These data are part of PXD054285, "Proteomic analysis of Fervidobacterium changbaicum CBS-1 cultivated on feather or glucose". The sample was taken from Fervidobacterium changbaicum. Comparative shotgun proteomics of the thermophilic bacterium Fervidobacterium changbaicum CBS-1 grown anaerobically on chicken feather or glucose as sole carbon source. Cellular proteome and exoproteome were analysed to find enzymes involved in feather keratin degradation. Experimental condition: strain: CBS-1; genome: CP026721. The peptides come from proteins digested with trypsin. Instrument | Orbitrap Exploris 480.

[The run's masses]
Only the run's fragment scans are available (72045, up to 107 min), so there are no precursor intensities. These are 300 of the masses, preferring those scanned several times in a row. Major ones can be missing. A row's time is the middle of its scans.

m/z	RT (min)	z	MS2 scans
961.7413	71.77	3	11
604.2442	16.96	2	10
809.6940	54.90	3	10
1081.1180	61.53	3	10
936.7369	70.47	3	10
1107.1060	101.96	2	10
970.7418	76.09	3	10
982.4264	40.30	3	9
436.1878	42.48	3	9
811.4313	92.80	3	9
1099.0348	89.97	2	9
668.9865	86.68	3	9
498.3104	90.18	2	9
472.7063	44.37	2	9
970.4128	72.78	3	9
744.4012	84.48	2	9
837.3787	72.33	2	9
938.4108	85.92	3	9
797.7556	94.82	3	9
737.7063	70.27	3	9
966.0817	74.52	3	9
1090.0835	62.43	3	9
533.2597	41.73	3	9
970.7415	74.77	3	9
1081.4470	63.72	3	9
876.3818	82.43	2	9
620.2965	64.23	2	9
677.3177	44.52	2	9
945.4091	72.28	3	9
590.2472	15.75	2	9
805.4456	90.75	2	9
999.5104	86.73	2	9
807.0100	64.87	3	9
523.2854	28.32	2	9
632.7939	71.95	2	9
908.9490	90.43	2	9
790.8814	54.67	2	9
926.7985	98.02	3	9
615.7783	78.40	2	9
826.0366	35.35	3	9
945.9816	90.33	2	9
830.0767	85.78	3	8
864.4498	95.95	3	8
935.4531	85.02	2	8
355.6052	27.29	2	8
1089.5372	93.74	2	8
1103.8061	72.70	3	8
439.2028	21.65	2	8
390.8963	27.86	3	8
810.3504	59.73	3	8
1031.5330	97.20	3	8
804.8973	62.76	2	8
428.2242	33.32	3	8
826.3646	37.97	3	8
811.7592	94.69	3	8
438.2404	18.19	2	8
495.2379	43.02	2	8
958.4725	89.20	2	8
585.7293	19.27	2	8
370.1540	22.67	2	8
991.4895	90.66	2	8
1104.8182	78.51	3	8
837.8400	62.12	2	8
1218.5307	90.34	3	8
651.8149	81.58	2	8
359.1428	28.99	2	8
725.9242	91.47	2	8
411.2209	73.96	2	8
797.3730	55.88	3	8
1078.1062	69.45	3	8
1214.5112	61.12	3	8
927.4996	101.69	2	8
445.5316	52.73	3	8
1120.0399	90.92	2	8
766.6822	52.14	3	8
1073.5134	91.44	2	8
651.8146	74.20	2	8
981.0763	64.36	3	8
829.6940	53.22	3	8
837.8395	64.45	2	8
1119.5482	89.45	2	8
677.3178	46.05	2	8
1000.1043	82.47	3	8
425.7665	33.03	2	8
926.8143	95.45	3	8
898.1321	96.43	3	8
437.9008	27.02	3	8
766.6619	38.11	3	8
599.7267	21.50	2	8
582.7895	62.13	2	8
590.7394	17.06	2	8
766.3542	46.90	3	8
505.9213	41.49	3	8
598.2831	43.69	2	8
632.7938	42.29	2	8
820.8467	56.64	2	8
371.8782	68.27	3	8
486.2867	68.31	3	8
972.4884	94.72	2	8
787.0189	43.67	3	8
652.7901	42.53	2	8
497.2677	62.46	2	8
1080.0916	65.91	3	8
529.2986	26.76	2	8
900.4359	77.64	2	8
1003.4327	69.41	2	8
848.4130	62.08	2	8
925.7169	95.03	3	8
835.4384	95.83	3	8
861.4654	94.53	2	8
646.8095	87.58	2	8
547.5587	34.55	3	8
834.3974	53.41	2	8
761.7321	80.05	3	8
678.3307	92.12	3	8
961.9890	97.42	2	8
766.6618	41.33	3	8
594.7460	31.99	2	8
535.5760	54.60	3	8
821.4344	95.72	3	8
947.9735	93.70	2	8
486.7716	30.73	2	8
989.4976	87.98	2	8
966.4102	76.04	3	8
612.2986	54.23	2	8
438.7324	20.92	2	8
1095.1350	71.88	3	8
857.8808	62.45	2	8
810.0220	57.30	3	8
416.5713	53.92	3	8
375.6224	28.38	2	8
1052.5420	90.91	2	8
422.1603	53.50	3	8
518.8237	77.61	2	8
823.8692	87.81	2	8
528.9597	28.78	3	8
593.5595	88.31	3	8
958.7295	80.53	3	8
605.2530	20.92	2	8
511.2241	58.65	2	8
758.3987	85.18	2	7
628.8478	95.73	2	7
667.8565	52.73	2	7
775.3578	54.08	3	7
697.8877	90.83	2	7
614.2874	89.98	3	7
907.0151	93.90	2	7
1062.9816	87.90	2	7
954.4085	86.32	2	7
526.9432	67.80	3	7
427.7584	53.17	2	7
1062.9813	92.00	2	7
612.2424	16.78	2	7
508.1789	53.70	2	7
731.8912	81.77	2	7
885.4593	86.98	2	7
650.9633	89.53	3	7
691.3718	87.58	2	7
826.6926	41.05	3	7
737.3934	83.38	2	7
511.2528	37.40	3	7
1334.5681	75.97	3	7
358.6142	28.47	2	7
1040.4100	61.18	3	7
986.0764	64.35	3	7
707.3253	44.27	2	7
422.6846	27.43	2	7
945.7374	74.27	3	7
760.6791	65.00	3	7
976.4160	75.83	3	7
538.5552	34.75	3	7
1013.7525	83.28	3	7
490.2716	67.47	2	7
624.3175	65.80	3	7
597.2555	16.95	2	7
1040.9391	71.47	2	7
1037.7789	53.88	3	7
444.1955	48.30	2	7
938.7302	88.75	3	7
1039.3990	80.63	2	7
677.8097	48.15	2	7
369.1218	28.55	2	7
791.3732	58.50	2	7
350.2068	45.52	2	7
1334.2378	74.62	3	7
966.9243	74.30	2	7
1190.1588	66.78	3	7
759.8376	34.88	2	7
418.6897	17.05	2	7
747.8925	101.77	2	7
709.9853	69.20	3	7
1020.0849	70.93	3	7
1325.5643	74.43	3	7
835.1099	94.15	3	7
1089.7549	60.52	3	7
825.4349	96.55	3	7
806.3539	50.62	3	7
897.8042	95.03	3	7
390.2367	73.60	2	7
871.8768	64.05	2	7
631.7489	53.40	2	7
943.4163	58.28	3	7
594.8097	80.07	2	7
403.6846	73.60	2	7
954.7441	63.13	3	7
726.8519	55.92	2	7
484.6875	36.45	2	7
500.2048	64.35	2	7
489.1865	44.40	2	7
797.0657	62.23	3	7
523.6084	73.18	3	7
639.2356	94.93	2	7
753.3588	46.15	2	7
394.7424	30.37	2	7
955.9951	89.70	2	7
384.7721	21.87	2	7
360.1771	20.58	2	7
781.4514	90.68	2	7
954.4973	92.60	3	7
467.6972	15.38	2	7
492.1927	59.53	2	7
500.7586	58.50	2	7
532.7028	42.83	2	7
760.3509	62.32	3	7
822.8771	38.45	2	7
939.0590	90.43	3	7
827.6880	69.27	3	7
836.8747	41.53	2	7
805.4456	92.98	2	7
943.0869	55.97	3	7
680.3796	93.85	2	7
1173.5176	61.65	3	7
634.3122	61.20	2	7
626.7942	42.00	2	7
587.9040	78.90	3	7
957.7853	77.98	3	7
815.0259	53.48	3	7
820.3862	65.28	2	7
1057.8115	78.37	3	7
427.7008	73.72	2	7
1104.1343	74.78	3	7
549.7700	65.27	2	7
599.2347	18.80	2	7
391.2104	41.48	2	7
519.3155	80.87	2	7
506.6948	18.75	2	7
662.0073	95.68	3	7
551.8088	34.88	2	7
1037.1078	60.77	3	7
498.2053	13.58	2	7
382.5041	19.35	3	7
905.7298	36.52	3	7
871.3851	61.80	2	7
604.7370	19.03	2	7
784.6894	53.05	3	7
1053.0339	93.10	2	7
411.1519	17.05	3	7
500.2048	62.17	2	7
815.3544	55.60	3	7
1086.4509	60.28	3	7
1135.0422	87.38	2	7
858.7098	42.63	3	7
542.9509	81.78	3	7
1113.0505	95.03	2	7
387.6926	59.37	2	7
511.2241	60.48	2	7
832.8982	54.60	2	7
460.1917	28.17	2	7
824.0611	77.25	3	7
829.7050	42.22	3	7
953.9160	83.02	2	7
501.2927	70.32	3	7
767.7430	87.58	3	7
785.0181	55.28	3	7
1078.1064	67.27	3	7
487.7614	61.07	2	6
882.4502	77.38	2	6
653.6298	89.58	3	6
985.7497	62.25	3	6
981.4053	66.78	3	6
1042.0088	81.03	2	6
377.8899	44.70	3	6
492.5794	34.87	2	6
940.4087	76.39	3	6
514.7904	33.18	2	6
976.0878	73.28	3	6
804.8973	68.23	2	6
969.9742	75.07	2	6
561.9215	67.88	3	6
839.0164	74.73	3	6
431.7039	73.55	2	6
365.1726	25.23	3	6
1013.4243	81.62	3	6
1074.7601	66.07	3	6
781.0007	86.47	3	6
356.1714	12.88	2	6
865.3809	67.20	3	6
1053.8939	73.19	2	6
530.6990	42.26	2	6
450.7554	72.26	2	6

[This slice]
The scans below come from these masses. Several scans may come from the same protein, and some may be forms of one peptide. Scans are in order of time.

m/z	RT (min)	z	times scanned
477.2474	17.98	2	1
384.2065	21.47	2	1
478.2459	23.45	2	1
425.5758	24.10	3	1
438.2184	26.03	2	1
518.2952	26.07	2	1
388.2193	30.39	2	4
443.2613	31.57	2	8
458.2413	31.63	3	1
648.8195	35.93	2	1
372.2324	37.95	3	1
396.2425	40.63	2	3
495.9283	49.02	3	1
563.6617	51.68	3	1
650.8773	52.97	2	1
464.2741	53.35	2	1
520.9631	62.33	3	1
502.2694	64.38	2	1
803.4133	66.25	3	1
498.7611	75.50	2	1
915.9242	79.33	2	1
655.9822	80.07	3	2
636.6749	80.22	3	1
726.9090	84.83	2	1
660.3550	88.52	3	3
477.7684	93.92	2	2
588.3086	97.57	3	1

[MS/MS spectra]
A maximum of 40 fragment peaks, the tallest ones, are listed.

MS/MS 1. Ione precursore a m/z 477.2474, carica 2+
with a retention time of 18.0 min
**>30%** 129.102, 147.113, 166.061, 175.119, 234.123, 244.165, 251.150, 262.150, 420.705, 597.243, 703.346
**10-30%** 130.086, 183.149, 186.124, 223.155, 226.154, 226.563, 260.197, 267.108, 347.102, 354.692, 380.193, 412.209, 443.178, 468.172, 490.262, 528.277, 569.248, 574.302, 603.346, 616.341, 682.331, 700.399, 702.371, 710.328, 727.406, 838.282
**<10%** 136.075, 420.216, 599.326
Call: IHEC(+57.02)GLPK
Confidence in the match: almost certain
Protein: DNA-directed RNA polymerase subunit beta' (rpoC, A0ABX5QT54)
Fragment assignments:
m/z 244.165: y2
m/z 420.705: y7^2+
m/z 129.102: y1-H2O
m/z 251.150: b2
m/z 597.243: b5
m/z 147.113: y1
m/z 703.346: y6
m/z 226.154: y2-H2O
m/z 223.155: a2
m/z 710.328: b6
m/z 569.248: a5
m/z 130.086: y1-NH3
m/z 574.302: y5
m/z 347.102: int(EC(+57.02)G)
m/z 380.193: b3
m/z 267.108: int(HE)
m/z 682.331: a6
Likely co-fragmented peptide: IREEAKPLVESR/3 at m/z 476.27, with y1 175.119, y2 262.150, y4 490.262, b4 528.277, y5 603.346, y6 700.399, b6 727.406

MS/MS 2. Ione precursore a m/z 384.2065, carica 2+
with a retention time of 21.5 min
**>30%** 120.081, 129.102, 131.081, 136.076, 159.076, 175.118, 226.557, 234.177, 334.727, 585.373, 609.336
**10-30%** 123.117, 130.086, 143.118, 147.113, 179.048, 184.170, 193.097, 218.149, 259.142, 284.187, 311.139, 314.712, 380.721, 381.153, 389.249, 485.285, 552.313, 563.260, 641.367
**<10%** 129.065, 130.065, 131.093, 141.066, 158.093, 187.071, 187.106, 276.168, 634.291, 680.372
Call: SAGYLTR
Confidence in the match: almost certain
Protein: DNA-directed RNA polymerase subunit beta' (rpoC, A0ABX5QT54)
Fragment assignments:
m/z 131.081: a2
m/z 609.336: y5
m/z 136.076: immonium Y
m/z 159.076: b2
m/z 175.118: y1
m/z 389.249: y3
m/z 552.313: y4
m/z 259.142: y2-NH3
m/z 158.093: y1-NH3
m/z 680.372: y6
m/z 141.066: b2-H2O
m/z 276.168: y2
m/z 129.065: int(AG)

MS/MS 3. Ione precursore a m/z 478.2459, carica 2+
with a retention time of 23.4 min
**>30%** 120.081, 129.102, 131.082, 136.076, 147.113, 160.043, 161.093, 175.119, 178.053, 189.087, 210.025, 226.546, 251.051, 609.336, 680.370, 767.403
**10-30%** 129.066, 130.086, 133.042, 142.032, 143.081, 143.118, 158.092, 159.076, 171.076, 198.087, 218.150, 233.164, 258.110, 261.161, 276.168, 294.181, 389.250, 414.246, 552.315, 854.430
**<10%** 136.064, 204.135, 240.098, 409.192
Relative to scan 2, the neutral mass is about 188.08 Da heavier. Recurring here: scan 2's y1, y2, y3, y4, y5 and y6.
Call: TSSAGYLTR
Confidence in the match: almost certain
Protein: DNA-directed RNA polymerase subunit beta' (rpoC, A0ABX5QT54)
Fragment assignments:
m/z 767.403: y7
m/z 609.336: y5
m/z 161.093: a2
m/z 136.076: immonium Y
m/z 175.119: y1
m/z 680.370: y6
m/z 189.087: b2
m/z 131.082: int(SA-CO)
m/z 258.110: b3-H2O
m/z 171.076: b2-H2O
m/z 552.315: y4
m/z 854.430: y8
m/z 389.250: y3
m/z 158.092: y1-NH3
m/z 159.076: int(SA)
m/z 129.066: int(AG)
m/z 276.168: y2

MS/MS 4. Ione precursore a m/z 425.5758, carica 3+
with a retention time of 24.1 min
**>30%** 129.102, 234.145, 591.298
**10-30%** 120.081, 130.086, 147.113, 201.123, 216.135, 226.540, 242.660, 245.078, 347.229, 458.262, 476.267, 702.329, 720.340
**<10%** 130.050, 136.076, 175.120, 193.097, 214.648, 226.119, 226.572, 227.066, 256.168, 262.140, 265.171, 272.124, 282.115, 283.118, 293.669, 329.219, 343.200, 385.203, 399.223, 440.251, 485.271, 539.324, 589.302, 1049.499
Call: ELESVKLELSK
Confidence in the match: more likely than not
Fragment assignments:
m/z 129.102: y1-H2O
m/z 234.145: y2
m/z 147.113: y1
m/z 347.229: y3
m/z 130.086: y1-NH3
m/z 458.262: y4-H2O
m/z 216.135: y2-H2O
m/z 476.267: y4
m/z 329.219: y3-H2O

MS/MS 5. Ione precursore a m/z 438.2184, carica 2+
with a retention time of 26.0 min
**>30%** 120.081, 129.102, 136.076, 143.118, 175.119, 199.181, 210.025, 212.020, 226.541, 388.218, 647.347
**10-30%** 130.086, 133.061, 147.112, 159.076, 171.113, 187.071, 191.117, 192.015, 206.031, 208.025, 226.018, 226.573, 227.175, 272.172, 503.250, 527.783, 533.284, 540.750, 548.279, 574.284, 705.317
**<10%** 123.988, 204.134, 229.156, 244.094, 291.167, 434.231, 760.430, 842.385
Call: GLMADPSGK
Confidence in the match: almost certain
Protein: DNA-directed RNA polymerase subunit beta' (rpoC, A0ABX5QT54)
Fragment assignments:
m/z 143.118: a2
m/z 388.218: y4
m/z 129.102: y1-H2O
m/z 705.317: y7
m/z 574.284: y6
m/z 171.113: b2
m/z 147.112: y1
m/z 130.086: y1-NH3
m/z 503.250: y5
m/z 204.134: y2
m/z 291.167: y3

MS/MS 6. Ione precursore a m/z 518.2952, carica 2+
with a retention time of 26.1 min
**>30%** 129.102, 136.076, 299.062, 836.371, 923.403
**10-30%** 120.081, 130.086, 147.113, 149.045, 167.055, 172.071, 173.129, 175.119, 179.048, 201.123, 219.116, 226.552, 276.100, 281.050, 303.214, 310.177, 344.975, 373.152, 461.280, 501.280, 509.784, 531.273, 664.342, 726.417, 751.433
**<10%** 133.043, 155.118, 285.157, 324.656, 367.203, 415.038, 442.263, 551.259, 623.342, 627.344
Call: NGIKDVVYK
Confidence in the match: almost certain
Protein: DNA-directed RNA polymerase subunit beta' (rpoC, A0ABX5QT54)
Fragment assignments:
m/z 129.102: y1-H2O
m/z 136.076: immonium Y
m/z 147.113: y1
m/z 310.177: y2
m/z 130.086: y1-NH3
m/z 172.071: b2
m/z 751.433: y6
m/z 509.784: prec-NH3^2+
m/z 461.280: y8^2+
m/z 726.417: b7
m/z 627.344: b6
m/z 623.342: y5
m/z 285.157: b3

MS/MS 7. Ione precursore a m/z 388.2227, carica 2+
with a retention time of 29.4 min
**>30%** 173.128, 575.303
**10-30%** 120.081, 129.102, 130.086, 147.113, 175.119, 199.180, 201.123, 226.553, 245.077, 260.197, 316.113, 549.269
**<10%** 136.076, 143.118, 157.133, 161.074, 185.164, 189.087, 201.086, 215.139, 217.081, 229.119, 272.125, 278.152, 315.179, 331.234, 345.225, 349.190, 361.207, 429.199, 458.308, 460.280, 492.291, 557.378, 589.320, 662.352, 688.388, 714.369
Call: ILAEAMK
Confidence in the match: about even
Other possibilities: IIAEAMK (about even)
These differ only by I and L, which have the same mass.
Protein: DNA-directed RNA polymerase subunit beta' (rpoC, A0ABX5QT54)
Fragment assignments (best match):
m/z 147.113: y1
m/z 129.102: y1-H2O
m/z 199.180: a2
m/z 549.269: y5
m/z 130.086: y1-NH3
m/z 662.352: y6
m/z 278.152: y2
m/z 349.190: y3

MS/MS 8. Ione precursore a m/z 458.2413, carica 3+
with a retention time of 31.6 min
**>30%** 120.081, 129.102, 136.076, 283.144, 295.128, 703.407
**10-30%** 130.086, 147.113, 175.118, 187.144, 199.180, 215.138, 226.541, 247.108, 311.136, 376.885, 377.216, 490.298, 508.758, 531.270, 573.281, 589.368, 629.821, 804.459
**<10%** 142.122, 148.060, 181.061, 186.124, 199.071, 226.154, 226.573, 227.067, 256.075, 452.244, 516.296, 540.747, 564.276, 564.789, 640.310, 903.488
Call: EDPKAWEKLEK
Confidence in the match: highly likely
Protein: DNA-directed RNA polymerase subunit beta' (rpoC, A0ABX5QT54)
Fragment assignments:
m/z 129.102: y1-H2O
m/z 147.113: y1
m/z 377.216: y9^3+ M+1
m/z 376.885: y9^3+
m/z 130.086: y1-NH3
m/z 452.244: y7^2+
m/z 903.488: y7
m/z 516.296: y8^2+
m/z 227.067: b2-H2O

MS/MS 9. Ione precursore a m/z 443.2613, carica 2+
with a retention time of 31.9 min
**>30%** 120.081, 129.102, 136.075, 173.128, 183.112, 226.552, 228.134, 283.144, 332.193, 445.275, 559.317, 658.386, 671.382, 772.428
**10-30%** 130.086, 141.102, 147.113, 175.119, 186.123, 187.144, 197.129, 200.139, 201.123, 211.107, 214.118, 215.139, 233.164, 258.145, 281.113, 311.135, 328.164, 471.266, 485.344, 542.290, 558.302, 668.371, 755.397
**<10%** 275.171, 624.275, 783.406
Call: INVNIGQK
Confidence in the match: almost certain
Protein: DNA-directed RNA polymerase subunit beta' (rpoC, A0ABX5QT54)
Fragment assignments:
m/z 772.428: y7
m/z 228.134: b2
m/z 129.102: y1-H2O
m/z 332.193: y3
m/z 559.317: y5
m/z 658.386: y6
m/z 445.275: y4
m/z 147.113: y1
m/z 755.397: y7-NH3
m/z 200.139: a2
m/z 214.118: int(NV)
m/z 130.086: y1-NH3
m/z 211.107: b2-NH3
m/z 258.145: y2-NH3
m/z 542.290: y5-NH3
m/z 186.123: int(NV-CO)
m/z 275.171: y2

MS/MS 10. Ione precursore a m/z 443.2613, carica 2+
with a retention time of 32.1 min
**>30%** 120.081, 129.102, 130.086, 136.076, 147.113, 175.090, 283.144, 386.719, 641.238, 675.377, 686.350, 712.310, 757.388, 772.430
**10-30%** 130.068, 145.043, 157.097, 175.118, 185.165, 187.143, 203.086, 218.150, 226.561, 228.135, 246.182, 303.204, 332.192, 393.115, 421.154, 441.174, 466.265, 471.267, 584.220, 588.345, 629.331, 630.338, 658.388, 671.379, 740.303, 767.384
The same precursor as scan 9 and at about the same time. Recurring here: that scan's b2, y1, y3, y6 and y7.
Call: INVNIGQK
Confidence in the match: highly likely
Protein: DNA-directed RNA polymerase subunit beta' (rpoC, A0ABX5QT54)
Fragment assignments:
m/z 129.102: y1-H2O
m/z 147.113: y1
m/z 130.086: y1-NH3
m/z 386.719: y7^2+
m/z 772.430: y7
m/z 658.388: y6
m/z 332.192: y3
m/z 228.135: b2

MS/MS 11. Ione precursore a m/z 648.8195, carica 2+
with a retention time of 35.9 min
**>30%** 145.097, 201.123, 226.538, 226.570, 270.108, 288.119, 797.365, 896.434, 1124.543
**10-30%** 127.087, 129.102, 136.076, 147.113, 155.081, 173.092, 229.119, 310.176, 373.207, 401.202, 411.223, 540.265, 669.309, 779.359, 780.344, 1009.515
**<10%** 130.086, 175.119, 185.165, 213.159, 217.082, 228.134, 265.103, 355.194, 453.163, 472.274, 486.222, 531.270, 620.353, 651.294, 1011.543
Call: ATDIVQEETYK
Confidence in the match: almost certain
Protein: DNA-directed RNA polymerase subunit beta' (rpoC, A0ABX5QT54)
Fragment assignments:
m/z 896.434: y7
m/z 288.119: b3
m/z 797.365: y6
m/z 270.108: b3-H2O
m/z 145.097: a2
m/z 201.123: int(DI-CO)
m/z 1124.543: y9
m/z 155.081: b2-H2O
m/z 173.092: b2
m/z 780.344: y6-NH3
m/z 373.207: a4
m/z 669.309: y5
m/z 1009.515: y8
m/z 411.223: y3
m/z 401.202: b4
m/z 147.113: y1
m/z 129.102: y1-H2O
m/z 540.265: y4
m/z 310.176: y2
m/z 136.076: immonium Y
m/z 229.119: int(DI)
m/z 779.359: y6-H2O
m/z 217.082: int(TD)
m/z 228.134: int(VQ)
m/z 651.294: y5-H2O
m/z 130.086: y1-NH3
m/z 185.165: int(IV-CO)
m/z 486.222: int(VQEE)
m/z 213.159: int(IV)

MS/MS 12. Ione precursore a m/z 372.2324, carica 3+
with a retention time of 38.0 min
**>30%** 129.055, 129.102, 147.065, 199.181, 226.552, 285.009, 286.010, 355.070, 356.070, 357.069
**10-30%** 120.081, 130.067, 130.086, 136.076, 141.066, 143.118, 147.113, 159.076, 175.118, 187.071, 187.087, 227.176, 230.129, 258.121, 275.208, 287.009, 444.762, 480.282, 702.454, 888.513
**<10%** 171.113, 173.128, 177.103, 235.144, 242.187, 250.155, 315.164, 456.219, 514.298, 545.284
Call: ILGESNILKK
Confidence in the match: highly likely
Protein: ABC transporter permease (CBS1_02245, A0ABX5QQE4)
Fragment assignments:
m/z 129.102: y1-H2O
m/z 199.181: a2
m/z 147.113: y1
m/z 702.454: y6
m/z 130.086: y1-NH3
m/z 888.513: y8
m/z 444.762: y8^2+
m/z 275.208: y2
m/z 227.176: b2

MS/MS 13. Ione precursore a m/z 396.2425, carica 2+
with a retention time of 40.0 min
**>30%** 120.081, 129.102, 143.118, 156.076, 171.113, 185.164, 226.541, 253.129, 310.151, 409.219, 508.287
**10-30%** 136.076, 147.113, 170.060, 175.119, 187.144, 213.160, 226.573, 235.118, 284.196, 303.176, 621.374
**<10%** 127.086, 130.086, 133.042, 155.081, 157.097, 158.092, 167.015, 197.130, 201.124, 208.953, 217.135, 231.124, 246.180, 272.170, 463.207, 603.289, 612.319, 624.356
Call: AVIVVGPH
Confidence in the match: almost certain
Protein: DNA-directed RNA polymerase subunit beta' (rpoC, A0ABX5QT54)
Fragment assignments:
m/z 143.118: a2
m/z 409.219: y4
m/z 310.151: y3
m/z 129.102: int(VG-CO)
m/z 171.113: b2
m/z 156.076: y1
m/z 253.129: y2
m/z 508.287: y5
m/z 185.164: int(VI-CO)
m/z 621.374: y6
m/z 284.196: b3
m/z 235.118: y2-H2O
m/z 213.160: int(VI)
m/z 127.086: int(GP-CO)
m/z 157.097: int(VG)
m/z 155.081: int(GP)

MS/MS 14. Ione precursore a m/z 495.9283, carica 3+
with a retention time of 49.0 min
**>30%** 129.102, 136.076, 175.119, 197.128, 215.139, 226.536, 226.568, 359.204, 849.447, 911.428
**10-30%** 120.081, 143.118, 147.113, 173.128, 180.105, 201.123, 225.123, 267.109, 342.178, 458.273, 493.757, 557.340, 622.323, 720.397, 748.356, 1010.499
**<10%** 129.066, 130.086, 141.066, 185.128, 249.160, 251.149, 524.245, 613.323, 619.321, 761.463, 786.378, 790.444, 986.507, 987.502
Call: ELGSIHEYVVPSR
Confidence in the match: almost certain
Protein: DNA-directed RNA polymerase subunit beta' (rpoC, A0ABX5QT54)
Fragment assignments:
m/z 359.204: y3
m/z 215.139: a2
m/z 136.076: immonium Y
m/z 197.128: int(VP)
m/z 849.447: y7
m/z 911.428: b8-H2O
m/z 175.119: y1
m/z 720.397: y6
m/z 748.356: b7-H2O
m/z 458.273: y4
m/z 493.757: y8^2+
m/z 173.128: int(SI-CO)
m/z 622.323: y11^2+
m/z 1010.499: b9-H2O
m/z 225.123: b2-H2O
m/z 342.178: y3-NH3
m/z 267.109: int(HE)
m/z 557.340: y5
m/z 201.123: int(SI)
m/z 180.105: y3^2+
m/z 987.502: y8 M+1
m/z 986.507: y8
m/z 613.323: y11-H2O^2+
m/z 619.321: b6-H2O
m/z 251.149: int(IH)

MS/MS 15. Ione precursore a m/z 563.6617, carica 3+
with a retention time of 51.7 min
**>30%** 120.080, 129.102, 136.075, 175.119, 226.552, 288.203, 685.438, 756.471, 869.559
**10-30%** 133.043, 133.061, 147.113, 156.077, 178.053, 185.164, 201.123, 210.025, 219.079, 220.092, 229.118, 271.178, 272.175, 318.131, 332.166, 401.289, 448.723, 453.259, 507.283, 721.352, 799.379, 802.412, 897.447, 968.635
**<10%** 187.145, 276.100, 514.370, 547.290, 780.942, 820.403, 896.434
Call: KYDGEKVIAGNIILR
Confidence in the match: almost certain
Protein: Large ribosomal subunit protein bL27 (CBS1_08450, A0ABX5QTG7)
Fragment assignments:
m/z 756.471: y7
m/z 288.203: y2
m/z 685.438: y6
m/z 869.559: y8
m/z 175.119: y1
m/z 136.075: immonium Y
m/z 721.352: b6
m/z 401.289: y3
m/z 968.635: y9
m/z 271.178: y2-NH3
m/z 802.412: b7-H2O
m/z 780.942: y14^2+
m/z 514.370: y4

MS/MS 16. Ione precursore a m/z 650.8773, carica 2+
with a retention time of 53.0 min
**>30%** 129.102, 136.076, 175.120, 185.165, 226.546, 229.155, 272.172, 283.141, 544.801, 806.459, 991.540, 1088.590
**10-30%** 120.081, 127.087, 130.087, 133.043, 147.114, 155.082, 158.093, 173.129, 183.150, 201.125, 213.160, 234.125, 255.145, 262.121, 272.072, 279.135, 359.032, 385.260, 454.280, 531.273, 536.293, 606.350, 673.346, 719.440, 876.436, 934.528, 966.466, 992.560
Call: VLPGQSLTTGSLK
Confidence in the match: almost certain
Protein: DNA-directed RNA polymerase subunit beta' (rpoC, A0ABX5QT54)
Fragment assignments:
m/z 544.801: y11^2+
m/z 185.165: a2
m/z 1088.590: y11
m/z 991.540: y10
m/z 806.459: y8
m/z 283.141: int(PGQ)
m/z 129.102: y1-H2O
m/z 606.350: y6
m/z 213.160: b2
m/z 147.114: y1
m/z 536.293: y11-NH3^2+
m/z 934.528: y9
m/z 130.087: y1-NH3
m/z 719.440: y7

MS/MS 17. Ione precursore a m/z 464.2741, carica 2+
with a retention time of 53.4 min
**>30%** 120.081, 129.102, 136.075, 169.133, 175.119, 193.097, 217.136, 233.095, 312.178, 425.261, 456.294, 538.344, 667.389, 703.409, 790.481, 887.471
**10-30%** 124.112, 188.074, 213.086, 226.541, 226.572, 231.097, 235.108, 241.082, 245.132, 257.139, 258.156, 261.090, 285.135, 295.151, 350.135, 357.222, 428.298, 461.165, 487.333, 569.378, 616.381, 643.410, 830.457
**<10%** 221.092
Call: HFELIIR
Confidence in the match: more likely than not
Protein: DNA-directed RNA polymerase subunit beta' (rpoC, A0ABX5QT54), if the peptide is right
Fragment assignments:
m/z 175.119: y1
m/z 120.081: immonium F
m/z 790.481: y6
m/z 643.410: y5
m/z 257.139: a2
m/z 285.135: b2

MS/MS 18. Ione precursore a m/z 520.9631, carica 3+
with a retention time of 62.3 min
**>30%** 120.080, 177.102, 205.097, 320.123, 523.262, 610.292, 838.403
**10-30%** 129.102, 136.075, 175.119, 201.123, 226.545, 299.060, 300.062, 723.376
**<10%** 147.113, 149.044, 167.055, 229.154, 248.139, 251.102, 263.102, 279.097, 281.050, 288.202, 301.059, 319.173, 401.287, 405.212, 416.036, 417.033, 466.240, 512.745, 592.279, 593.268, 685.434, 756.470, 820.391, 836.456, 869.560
Against scan 15, this peptide measures about 128.10 Da lighter. Recurring here: scan 15's y1, y2, y3, y6, y7 and y8.
Call: YDGEKVIAGNIILR
Confidence in the match: highly likely
Protein: Large ribosomal subunit protein bL27 (CBS1_08450, A0ABX5QTG7)
Fragment assignments:
m/z 136.075: immonium Y
m/z 175.119: y1
m/z 401.287: y3
m/z 756.470: y7
m/z 869.560: y8
m/z 685.434: y6
m/z 279.097: b2
m/z 288.202: y2
m/z 251.102: a2

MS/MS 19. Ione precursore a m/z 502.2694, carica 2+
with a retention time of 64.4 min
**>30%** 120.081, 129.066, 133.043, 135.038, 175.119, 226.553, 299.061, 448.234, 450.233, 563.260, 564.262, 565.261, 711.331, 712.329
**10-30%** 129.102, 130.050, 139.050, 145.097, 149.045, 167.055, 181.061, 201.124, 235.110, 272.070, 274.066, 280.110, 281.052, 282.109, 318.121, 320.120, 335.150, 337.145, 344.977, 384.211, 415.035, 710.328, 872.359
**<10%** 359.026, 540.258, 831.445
Call: TADLLDDIK
Confidence in the match: about even
Protein: DNA-directed RNA polymerase subunit beta' (rpoC, A0ABX5QT54), if the peptide is right
Fragment assignments:
m/z 145.097: a2
m/z 129.102: y1-H2O
m/z 831.445: y7

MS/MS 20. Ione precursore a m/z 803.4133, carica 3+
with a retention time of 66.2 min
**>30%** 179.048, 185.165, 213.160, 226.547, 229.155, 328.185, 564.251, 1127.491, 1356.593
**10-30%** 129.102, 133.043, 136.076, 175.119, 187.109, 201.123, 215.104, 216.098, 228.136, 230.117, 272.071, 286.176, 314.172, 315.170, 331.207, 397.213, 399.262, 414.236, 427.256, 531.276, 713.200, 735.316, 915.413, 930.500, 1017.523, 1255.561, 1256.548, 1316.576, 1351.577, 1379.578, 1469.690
Call: LVDVVQSVVITQPDC(+57.02)GTHEGVR
Confidence in the match: highly likely
Protein: DNA-directed RNA polymerase subunit beta' (rpoC, A0ABX5QT54)
Fragment assignments:
m/z 1127.491: y10
m/z 328.185: b3
m/z 185.165: a2
m/z 1356.593: y12
m/z 213.160: b2
m/z 564.251: y10^2+
m/z 1469.690: y13
m/z 427.256: b4
m/z 915.413: y8
m/z 133.043: immonium C(cam)
m/z 215.104: int(VD)
m/z 399.262: a4
m/z 1255.561: y11
m/z 314.172: int(VDV)
m/z 175.119: y1
m/z 187.109: int(SV)
m/z 286.176: int(SVV)
m/z 228.136: int(VQ)
m/z 216.098: int(QS)
m/z 331.207: y3
m/z 414.236: int(VVQS)

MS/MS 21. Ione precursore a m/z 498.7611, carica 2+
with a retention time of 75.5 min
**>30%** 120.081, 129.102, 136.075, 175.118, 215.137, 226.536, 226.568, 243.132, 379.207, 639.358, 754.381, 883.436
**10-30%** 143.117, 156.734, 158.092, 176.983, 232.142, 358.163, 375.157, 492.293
Call: IEDFIFGR
Confidence in the match: almost certain
Protein: DNA-directed RNA polymerase subunit beta' (rpoC, A0ABX5QT54)
Fragment assignments:
m/z 754.381: y6
m/z 215.137: a2
m/z 883.436: y7
m/z 120.081: immonium F
m/z 639.358: y5
m/z 175.118: y1
m/z 379.207: y3
m/z 243.132: b2
m/z 358.163: b3
m/z 492.293: y4
m/z 232.142: y2
m/z 158.092: y1-NH3

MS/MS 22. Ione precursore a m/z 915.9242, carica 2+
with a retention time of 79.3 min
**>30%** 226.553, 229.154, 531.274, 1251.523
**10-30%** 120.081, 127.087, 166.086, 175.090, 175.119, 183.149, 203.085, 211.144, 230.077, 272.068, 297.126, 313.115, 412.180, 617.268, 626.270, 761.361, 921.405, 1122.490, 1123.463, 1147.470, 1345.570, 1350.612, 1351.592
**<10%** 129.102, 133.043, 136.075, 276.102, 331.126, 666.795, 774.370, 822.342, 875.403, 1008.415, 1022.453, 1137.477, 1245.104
Call: no peptide assigned

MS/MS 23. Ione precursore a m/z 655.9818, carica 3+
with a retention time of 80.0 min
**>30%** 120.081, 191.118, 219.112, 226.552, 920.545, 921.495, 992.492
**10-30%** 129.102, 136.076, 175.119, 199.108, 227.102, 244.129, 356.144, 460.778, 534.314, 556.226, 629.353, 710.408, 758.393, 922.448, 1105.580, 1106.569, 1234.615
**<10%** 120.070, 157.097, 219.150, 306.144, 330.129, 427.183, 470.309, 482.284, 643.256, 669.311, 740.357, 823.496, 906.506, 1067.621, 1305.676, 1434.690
Call: FASPEEAEIAYEFGHIR
Confidence in the match: almost certain
Protein: DNA-directed RNA polymerase subunit beta' (rpoC, A0ABX5QT54)
Fragment assignments:
m/z 120.081: immonium F
m/z 992.492: y8
m/z 191.118: a2
m/z 219.112: b2
m/z 136.076: immonium Y
m/z 758.393: y6
m/z 629.353: y5
m/z 175.119: y1
m/z 1105.580: y9
m/z 1234.615: y10
m/z 199.108: int(PE-CO)
m/z 227.102: int(PE)
m/z 356.144: int(PEE)
m/z 556.226: int(PEEAE)
m/z 482.284: y4
m/z 427.183: int(PEEA)
m/z 330.129: int(EEA)
m/z 1305.676: y11
m/z 669.311: int(PEEAEI)
m/z 306.144: b3
m/z 1434.690: y12

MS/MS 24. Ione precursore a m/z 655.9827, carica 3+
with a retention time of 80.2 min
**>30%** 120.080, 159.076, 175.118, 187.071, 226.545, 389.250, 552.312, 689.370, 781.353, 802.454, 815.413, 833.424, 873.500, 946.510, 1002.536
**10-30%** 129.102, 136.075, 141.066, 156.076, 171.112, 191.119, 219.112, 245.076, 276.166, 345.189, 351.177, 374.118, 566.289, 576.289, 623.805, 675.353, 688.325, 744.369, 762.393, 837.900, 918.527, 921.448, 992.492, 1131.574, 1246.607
Same precursor as scan 23 and at about the same time. The peaks in common include scan 23's b2, y1 and y8.
Call: FASPEEAEIAYEFGHIR
Confidence in the match: highly likely
Protein: DNA-directed RNA polymerase subunit beta' (rpoC, A0ABX5QT54)
Fragment assignments:
m/z 120.080: immonium F
m/z 175.118: y1
m/z 992.492: y8
m/z 136.075: immonium Y
m/z 219.112: b2
m/z 921.448: y7
m/z 191.119: a2

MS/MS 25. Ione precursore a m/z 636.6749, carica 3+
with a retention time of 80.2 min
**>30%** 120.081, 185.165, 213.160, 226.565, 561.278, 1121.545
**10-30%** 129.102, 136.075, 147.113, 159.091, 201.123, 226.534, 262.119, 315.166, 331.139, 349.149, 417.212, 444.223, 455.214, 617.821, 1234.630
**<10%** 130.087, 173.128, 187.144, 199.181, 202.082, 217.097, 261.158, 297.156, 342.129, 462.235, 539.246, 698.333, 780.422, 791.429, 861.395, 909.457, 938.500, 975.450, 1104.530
Call: VIFNSILPDELKDYNK
Confidence in the match: almost certain
Protein: DNA-directed RNA polymerase subunit beta' (rpoC, A0ABX5QT54)
Fragment assignments:
m/z 185.165: a2
m/z 1121.545: y9
m/z 120.081: immonium F
m/z 213.160: b2
m/z 561.278: y9^2+
m/z 331.139: int(FNS-H2O)
m/z 262.119: int(FN)
m/z 129.102: y1-H2O
m/z 315.166: int(NSI)
m/z 1234.630: y10
m/z 201.123: int(SI)
m/z 349.149: int(FNS)
m/z 617.821: y10^2+
m/z 136.075: immonium Y
m/z 147.113: y1
m/z 455.214: int(LPDE)
m/z 342.129: int(PDE)
m/z 261.158: y2
m/z 539.246: y4
m/z 202.082: int(NS)
m/z 173.128: int(SI-CO)
m/z 780.422: y6
m/z 698.333: int(PDELKD)
m/z 1104.530: y9-NH3
m/z 462.235: int(IFNS)
m/z 297.156: int(NSI-H2O)
m/z 130.087: y1-NH3

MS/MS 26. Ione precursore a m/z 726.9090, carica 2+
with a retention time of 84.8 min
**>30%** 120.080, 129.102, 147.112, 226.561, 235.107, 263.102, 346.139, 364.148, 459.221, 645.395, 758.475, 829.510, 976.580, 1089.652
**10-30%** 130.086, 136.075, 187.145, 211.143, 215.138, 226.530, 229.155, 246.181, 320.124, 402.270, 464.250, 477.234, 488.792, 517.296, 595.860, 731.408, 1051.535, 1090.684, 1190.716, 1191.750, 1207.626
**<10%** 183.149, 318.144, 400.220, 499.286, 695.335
Call: DFTLFALKDGVVK
Confidence in the match: almost certain
Protein: Large ribosomal subunit protein bL27 (CBS1_08450, A0ABX5QTG7)
Fragment assignments:
m/z 976.580: y9
m/z 346.139: b3-H2O
m/z 829.510: y8
m/z 364.148: b3
m/z 235.107: a2
m/z 263.102: b2
m/z 147.112: y1
m/z 129.102: y1-H2O
m/z 758.475: y7
m/z 120.080: immonium F
m/z 1089.652: y10
m/z 459.221: b4-H2O
m/z 645.395: y6
m/z 246.181: y2
m/z 402.270: y4
m/z 187.145: int(TL-CO)
m/z 488.792: y9^2+
m/z 1190.716: y11
m/z 130.086: y1-NH3
m/z 477.234: b4
m/z 517.296: y5
m/z 229.155: y2-NH3
m/z 595.860: y11^2+
m/z 215.138: int(TL)
m/z 1051.535: b9
m/z 1207.626: b11
m/z 695.335: b6
m/z 499.286: y5-H2O
m/z 400.220: int(KDGV)

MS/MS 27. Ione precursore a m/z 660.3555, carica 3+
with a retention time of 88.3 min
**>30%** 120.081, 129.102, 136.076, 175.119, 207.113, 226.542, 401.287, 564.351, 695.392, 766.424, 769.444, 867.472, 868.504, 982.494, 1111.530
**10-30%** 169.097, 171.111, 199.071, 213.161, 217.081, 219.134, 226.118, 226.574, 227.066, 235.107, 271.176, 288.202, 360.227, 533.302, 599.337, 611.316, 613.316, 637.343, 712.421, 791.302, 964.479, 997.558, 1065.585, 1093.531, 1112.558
Call: KVLEELGVEDTAMYLLR
Confidence in the match: almost certain
Protein: DNA-directed RNA polymerase subunit beta' (rpoC, A0ABX5QT54)
Fragment assignments:
m/z 695.392: y5
m/z 564.351: y4
m/z 136.076: immonium Y
m/z 766.424: y6
m/z 769.444: b7
m/z 868.504: b8
m/z 982.494: y8
m/z 175.119: y1
m/z 401.287: y3
m/z 867.472: y7
m/z 1111.530: y9
m/z 288.202: y2
m/z 712.421: b6
m/z 599.337: b5
m/z 964.479: y8-H2O
m/z 199.071: int(DT-H2O)
m/z 217.081: int(DT)
m/z 997.558: b9
m/z 213.161: int(VL)
m/z 1093.531: y9-H2O
m/z 171.111: int(LG)
m/z 271.176: y2-NH3

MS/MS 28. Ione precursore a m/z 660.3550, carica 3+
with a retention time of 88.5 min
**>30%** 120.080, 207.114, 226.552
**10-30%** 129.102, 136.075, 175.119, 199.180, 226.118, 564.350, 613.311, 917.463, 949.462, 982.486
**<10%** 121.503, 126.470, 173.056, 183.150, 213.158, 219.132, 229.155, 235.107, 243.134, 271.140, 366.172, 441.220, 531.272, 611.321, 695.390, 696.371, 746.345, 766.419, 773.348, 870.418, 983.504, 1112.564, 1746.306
Same precursor as scan 27 and at about the same time. The peaks in common include scan 27's y1, y4, y5, y6 and y8.
Call: KVLEELGVEDTAMYLLR
Confidence in the match: highly likely
Protein: DNA-directed RNA polymerase subunit beta' (rpoC, A0ABX5QT54)
Fragment assignments:
m/z 136.075: immonium Y
m/z 982.486: y8
m/z 917.463: y16-NH3^2+
m/z 175.119: y1
m/z 564.350: y4
m/z 766.419: y6
m/z 695.390: y5
m/z 1112.564: b10

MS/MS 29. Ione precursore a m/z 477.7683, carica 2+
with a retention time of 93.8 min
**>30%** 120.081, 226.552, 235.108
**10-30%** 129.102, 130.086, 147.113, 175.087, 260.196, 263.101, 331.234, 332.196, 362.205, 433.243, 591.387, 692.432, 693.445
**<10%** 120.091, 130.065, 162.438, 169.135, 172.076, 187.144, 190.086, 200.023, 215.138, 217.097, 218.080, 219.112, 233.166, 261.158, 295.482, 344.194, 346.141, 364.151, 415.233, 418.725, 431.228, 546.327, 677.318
Against scan 26, this peptide measures about 498.28 Da lighter. Shared peaks include that scan's b2, b3 and y1. Shifted by that mass: scan 26's y7 to 260.196 (y2 here), y8 to 331.234 (y3 here), y11 to 692.432 (y6 here).
Call: DFTLFALK
Confidence in the match: almost certain
Protein: Large ribosomal subunit protein bL27 (CBS1_08450, A0ABX5QTG7)
Fragment assignments:
m/z 235.108: a2
m/z 120.081: immonium F
m/z 692.432: y6
m/z 147.113: y1
m/z 263.101: b2
m/z 129.102: y1-H2O
m/z 331.234: y3
m/z 260.196: y2
m/z 591.387: y5
m/z 332.196: int(LFA)
m/z 130.086: y1-NH3
m/z 362.205: int(FTL)
m/z 433.243: int(TLFA)
m/z 215.138: int(TL)
m/z 187.144: int(TL-CO)
m/z 219.112: int(FA)
m/z 346.141: b3-H2O
m/z 261.158: int(LF)
m/z 364.151: b3
m/z 677.318: b6-H2O
m/z 233.166: int(LF-CO)
m/z 344.194: int(FTL-H2O)

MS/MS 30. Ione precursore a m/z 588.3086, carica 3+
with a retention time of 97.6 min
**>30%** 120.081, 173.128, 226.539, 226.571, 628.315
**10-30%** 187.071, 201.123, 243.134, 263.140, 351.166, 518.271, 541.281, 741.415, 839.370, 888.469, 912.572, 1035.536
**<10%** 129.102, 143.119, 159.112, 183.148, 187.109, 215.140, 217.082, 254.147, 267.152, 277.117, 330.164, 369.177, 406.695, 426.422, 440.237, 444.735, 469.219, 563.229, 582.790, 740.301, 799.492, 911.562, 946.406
Call: EGLSVLEFFISTHGAR
Confidence in the match: almost certain
Protein: DNA-directed RNA polymerase subunit beta' (rpoC, A0ABX5QT54)
Fragment assignments:
m/z 120.081: immonium F
m/z 628.315: y6
m/z 888.469: y8
m/z 1035.536: y9
m/z 541.281: y5
m/z 187.071: b2
m/z 518.271: y9^2+
m/z 369.177: b4-H2O
m/z 444.735: y8^2+
m/z 582.790: y10^2+
m/z 440.237: y4

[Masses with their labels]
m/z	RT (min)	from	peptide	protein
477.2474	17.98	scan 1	IHEC(+57.02)GLPK	rpoC
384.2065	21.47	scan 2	SAGYLTR	rpoC
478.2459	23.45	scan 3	TSSAGYLTR	rpoC
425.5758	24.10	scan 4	ELESVKLELSK (uncertain)	-
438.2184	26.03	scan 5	GLMADPSGK	rpoC
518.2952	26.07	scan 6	NGIKDVVYK	rpoC
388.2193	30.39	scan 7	ILAEAMK (I or L uncertain)	rpoC
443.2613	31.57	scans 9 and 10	INVNIGQK	rpoC
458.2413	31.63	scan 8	EDPKAWEKLEK	rpoC
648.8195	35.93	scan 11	ATDIVQEETYK	rpoC
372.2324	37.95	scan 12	ILGESNILKK	ABC transporter permease (A0ABX5QQE4)
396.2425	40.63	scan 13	AVIVVGPH	rpoC
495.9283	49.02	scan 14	ELGSIHEYVVPSR	rpoC
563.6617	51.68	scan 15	KYDGEKVIAGNIILR	Large ribosomal subunit protein bL27 (A0ABX5QTG7)
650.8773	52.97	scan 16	VLPGQSLTTGSLK	rpoC
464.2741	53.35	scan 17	HFELIIR (uncertain)	rpoC, if the peptide is right
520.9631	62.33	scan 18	YDGEKVIAGNIILR	Large ribosomal subunit protein bL27 (A0ABX5QTG7)
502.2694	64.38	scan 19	TADLLDDIK (uncertain)	rpoC, if the peptide is right
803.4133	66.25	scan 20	LVDVVQSVVITQPDC(+57.02)GTHEGVR	rpoC
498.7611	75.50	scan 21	IEDFIFGR	rpoC
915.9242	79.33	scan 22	unknown	-
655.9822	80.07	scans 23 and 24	FASPEEAEIAYEFGHIR	rpoC
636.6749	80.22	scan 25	VIFNSILPDELKDYNK	rpoC
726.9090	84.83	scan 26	DFTLFALKDGVVK	Large ribosomal subunit protein bL27 (A0ABX5QTG7)
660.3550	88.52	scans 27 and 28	KVLEELGVEDTAMYLLR	rpoC
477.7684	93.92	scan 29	DFTLFALK	Large ribosomal subunit protein bL27 (A0ABX5QTG7)
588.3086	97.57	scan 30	EGLSVLEFFISTHGAR	rpoC

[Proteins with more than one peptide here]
- Scans 1, 2, 3, 5, 6, 7, 8, 9, 10, 11, 13, 14, 16, 20, 21, 23, 24, 25, 27, 28 and 30: 18 peptides of DNA-directed RNA polymerase subunit beta' (rpoC, A0ABX5QT54). These scans cover residues 636-643, 646-653, 691-701, 819-835, 856-871, 876-884, 930-936, 966-976, 1009-1017, 1029-1044, 1054-1062, 1064-1085, 1100-1107, 1375-1387, 1390-1410 and 1413-1429 of its 1650 residues. Scans 17 and 19 may belong here too.
- Scans 15, 18, 26 and 29: 4 peptides of Large ribosomal subunit protein bL27 (CBS1_08450, A0ABX5QTG7). These scans cover residues 30-44 and 61-73 of its 88 residues.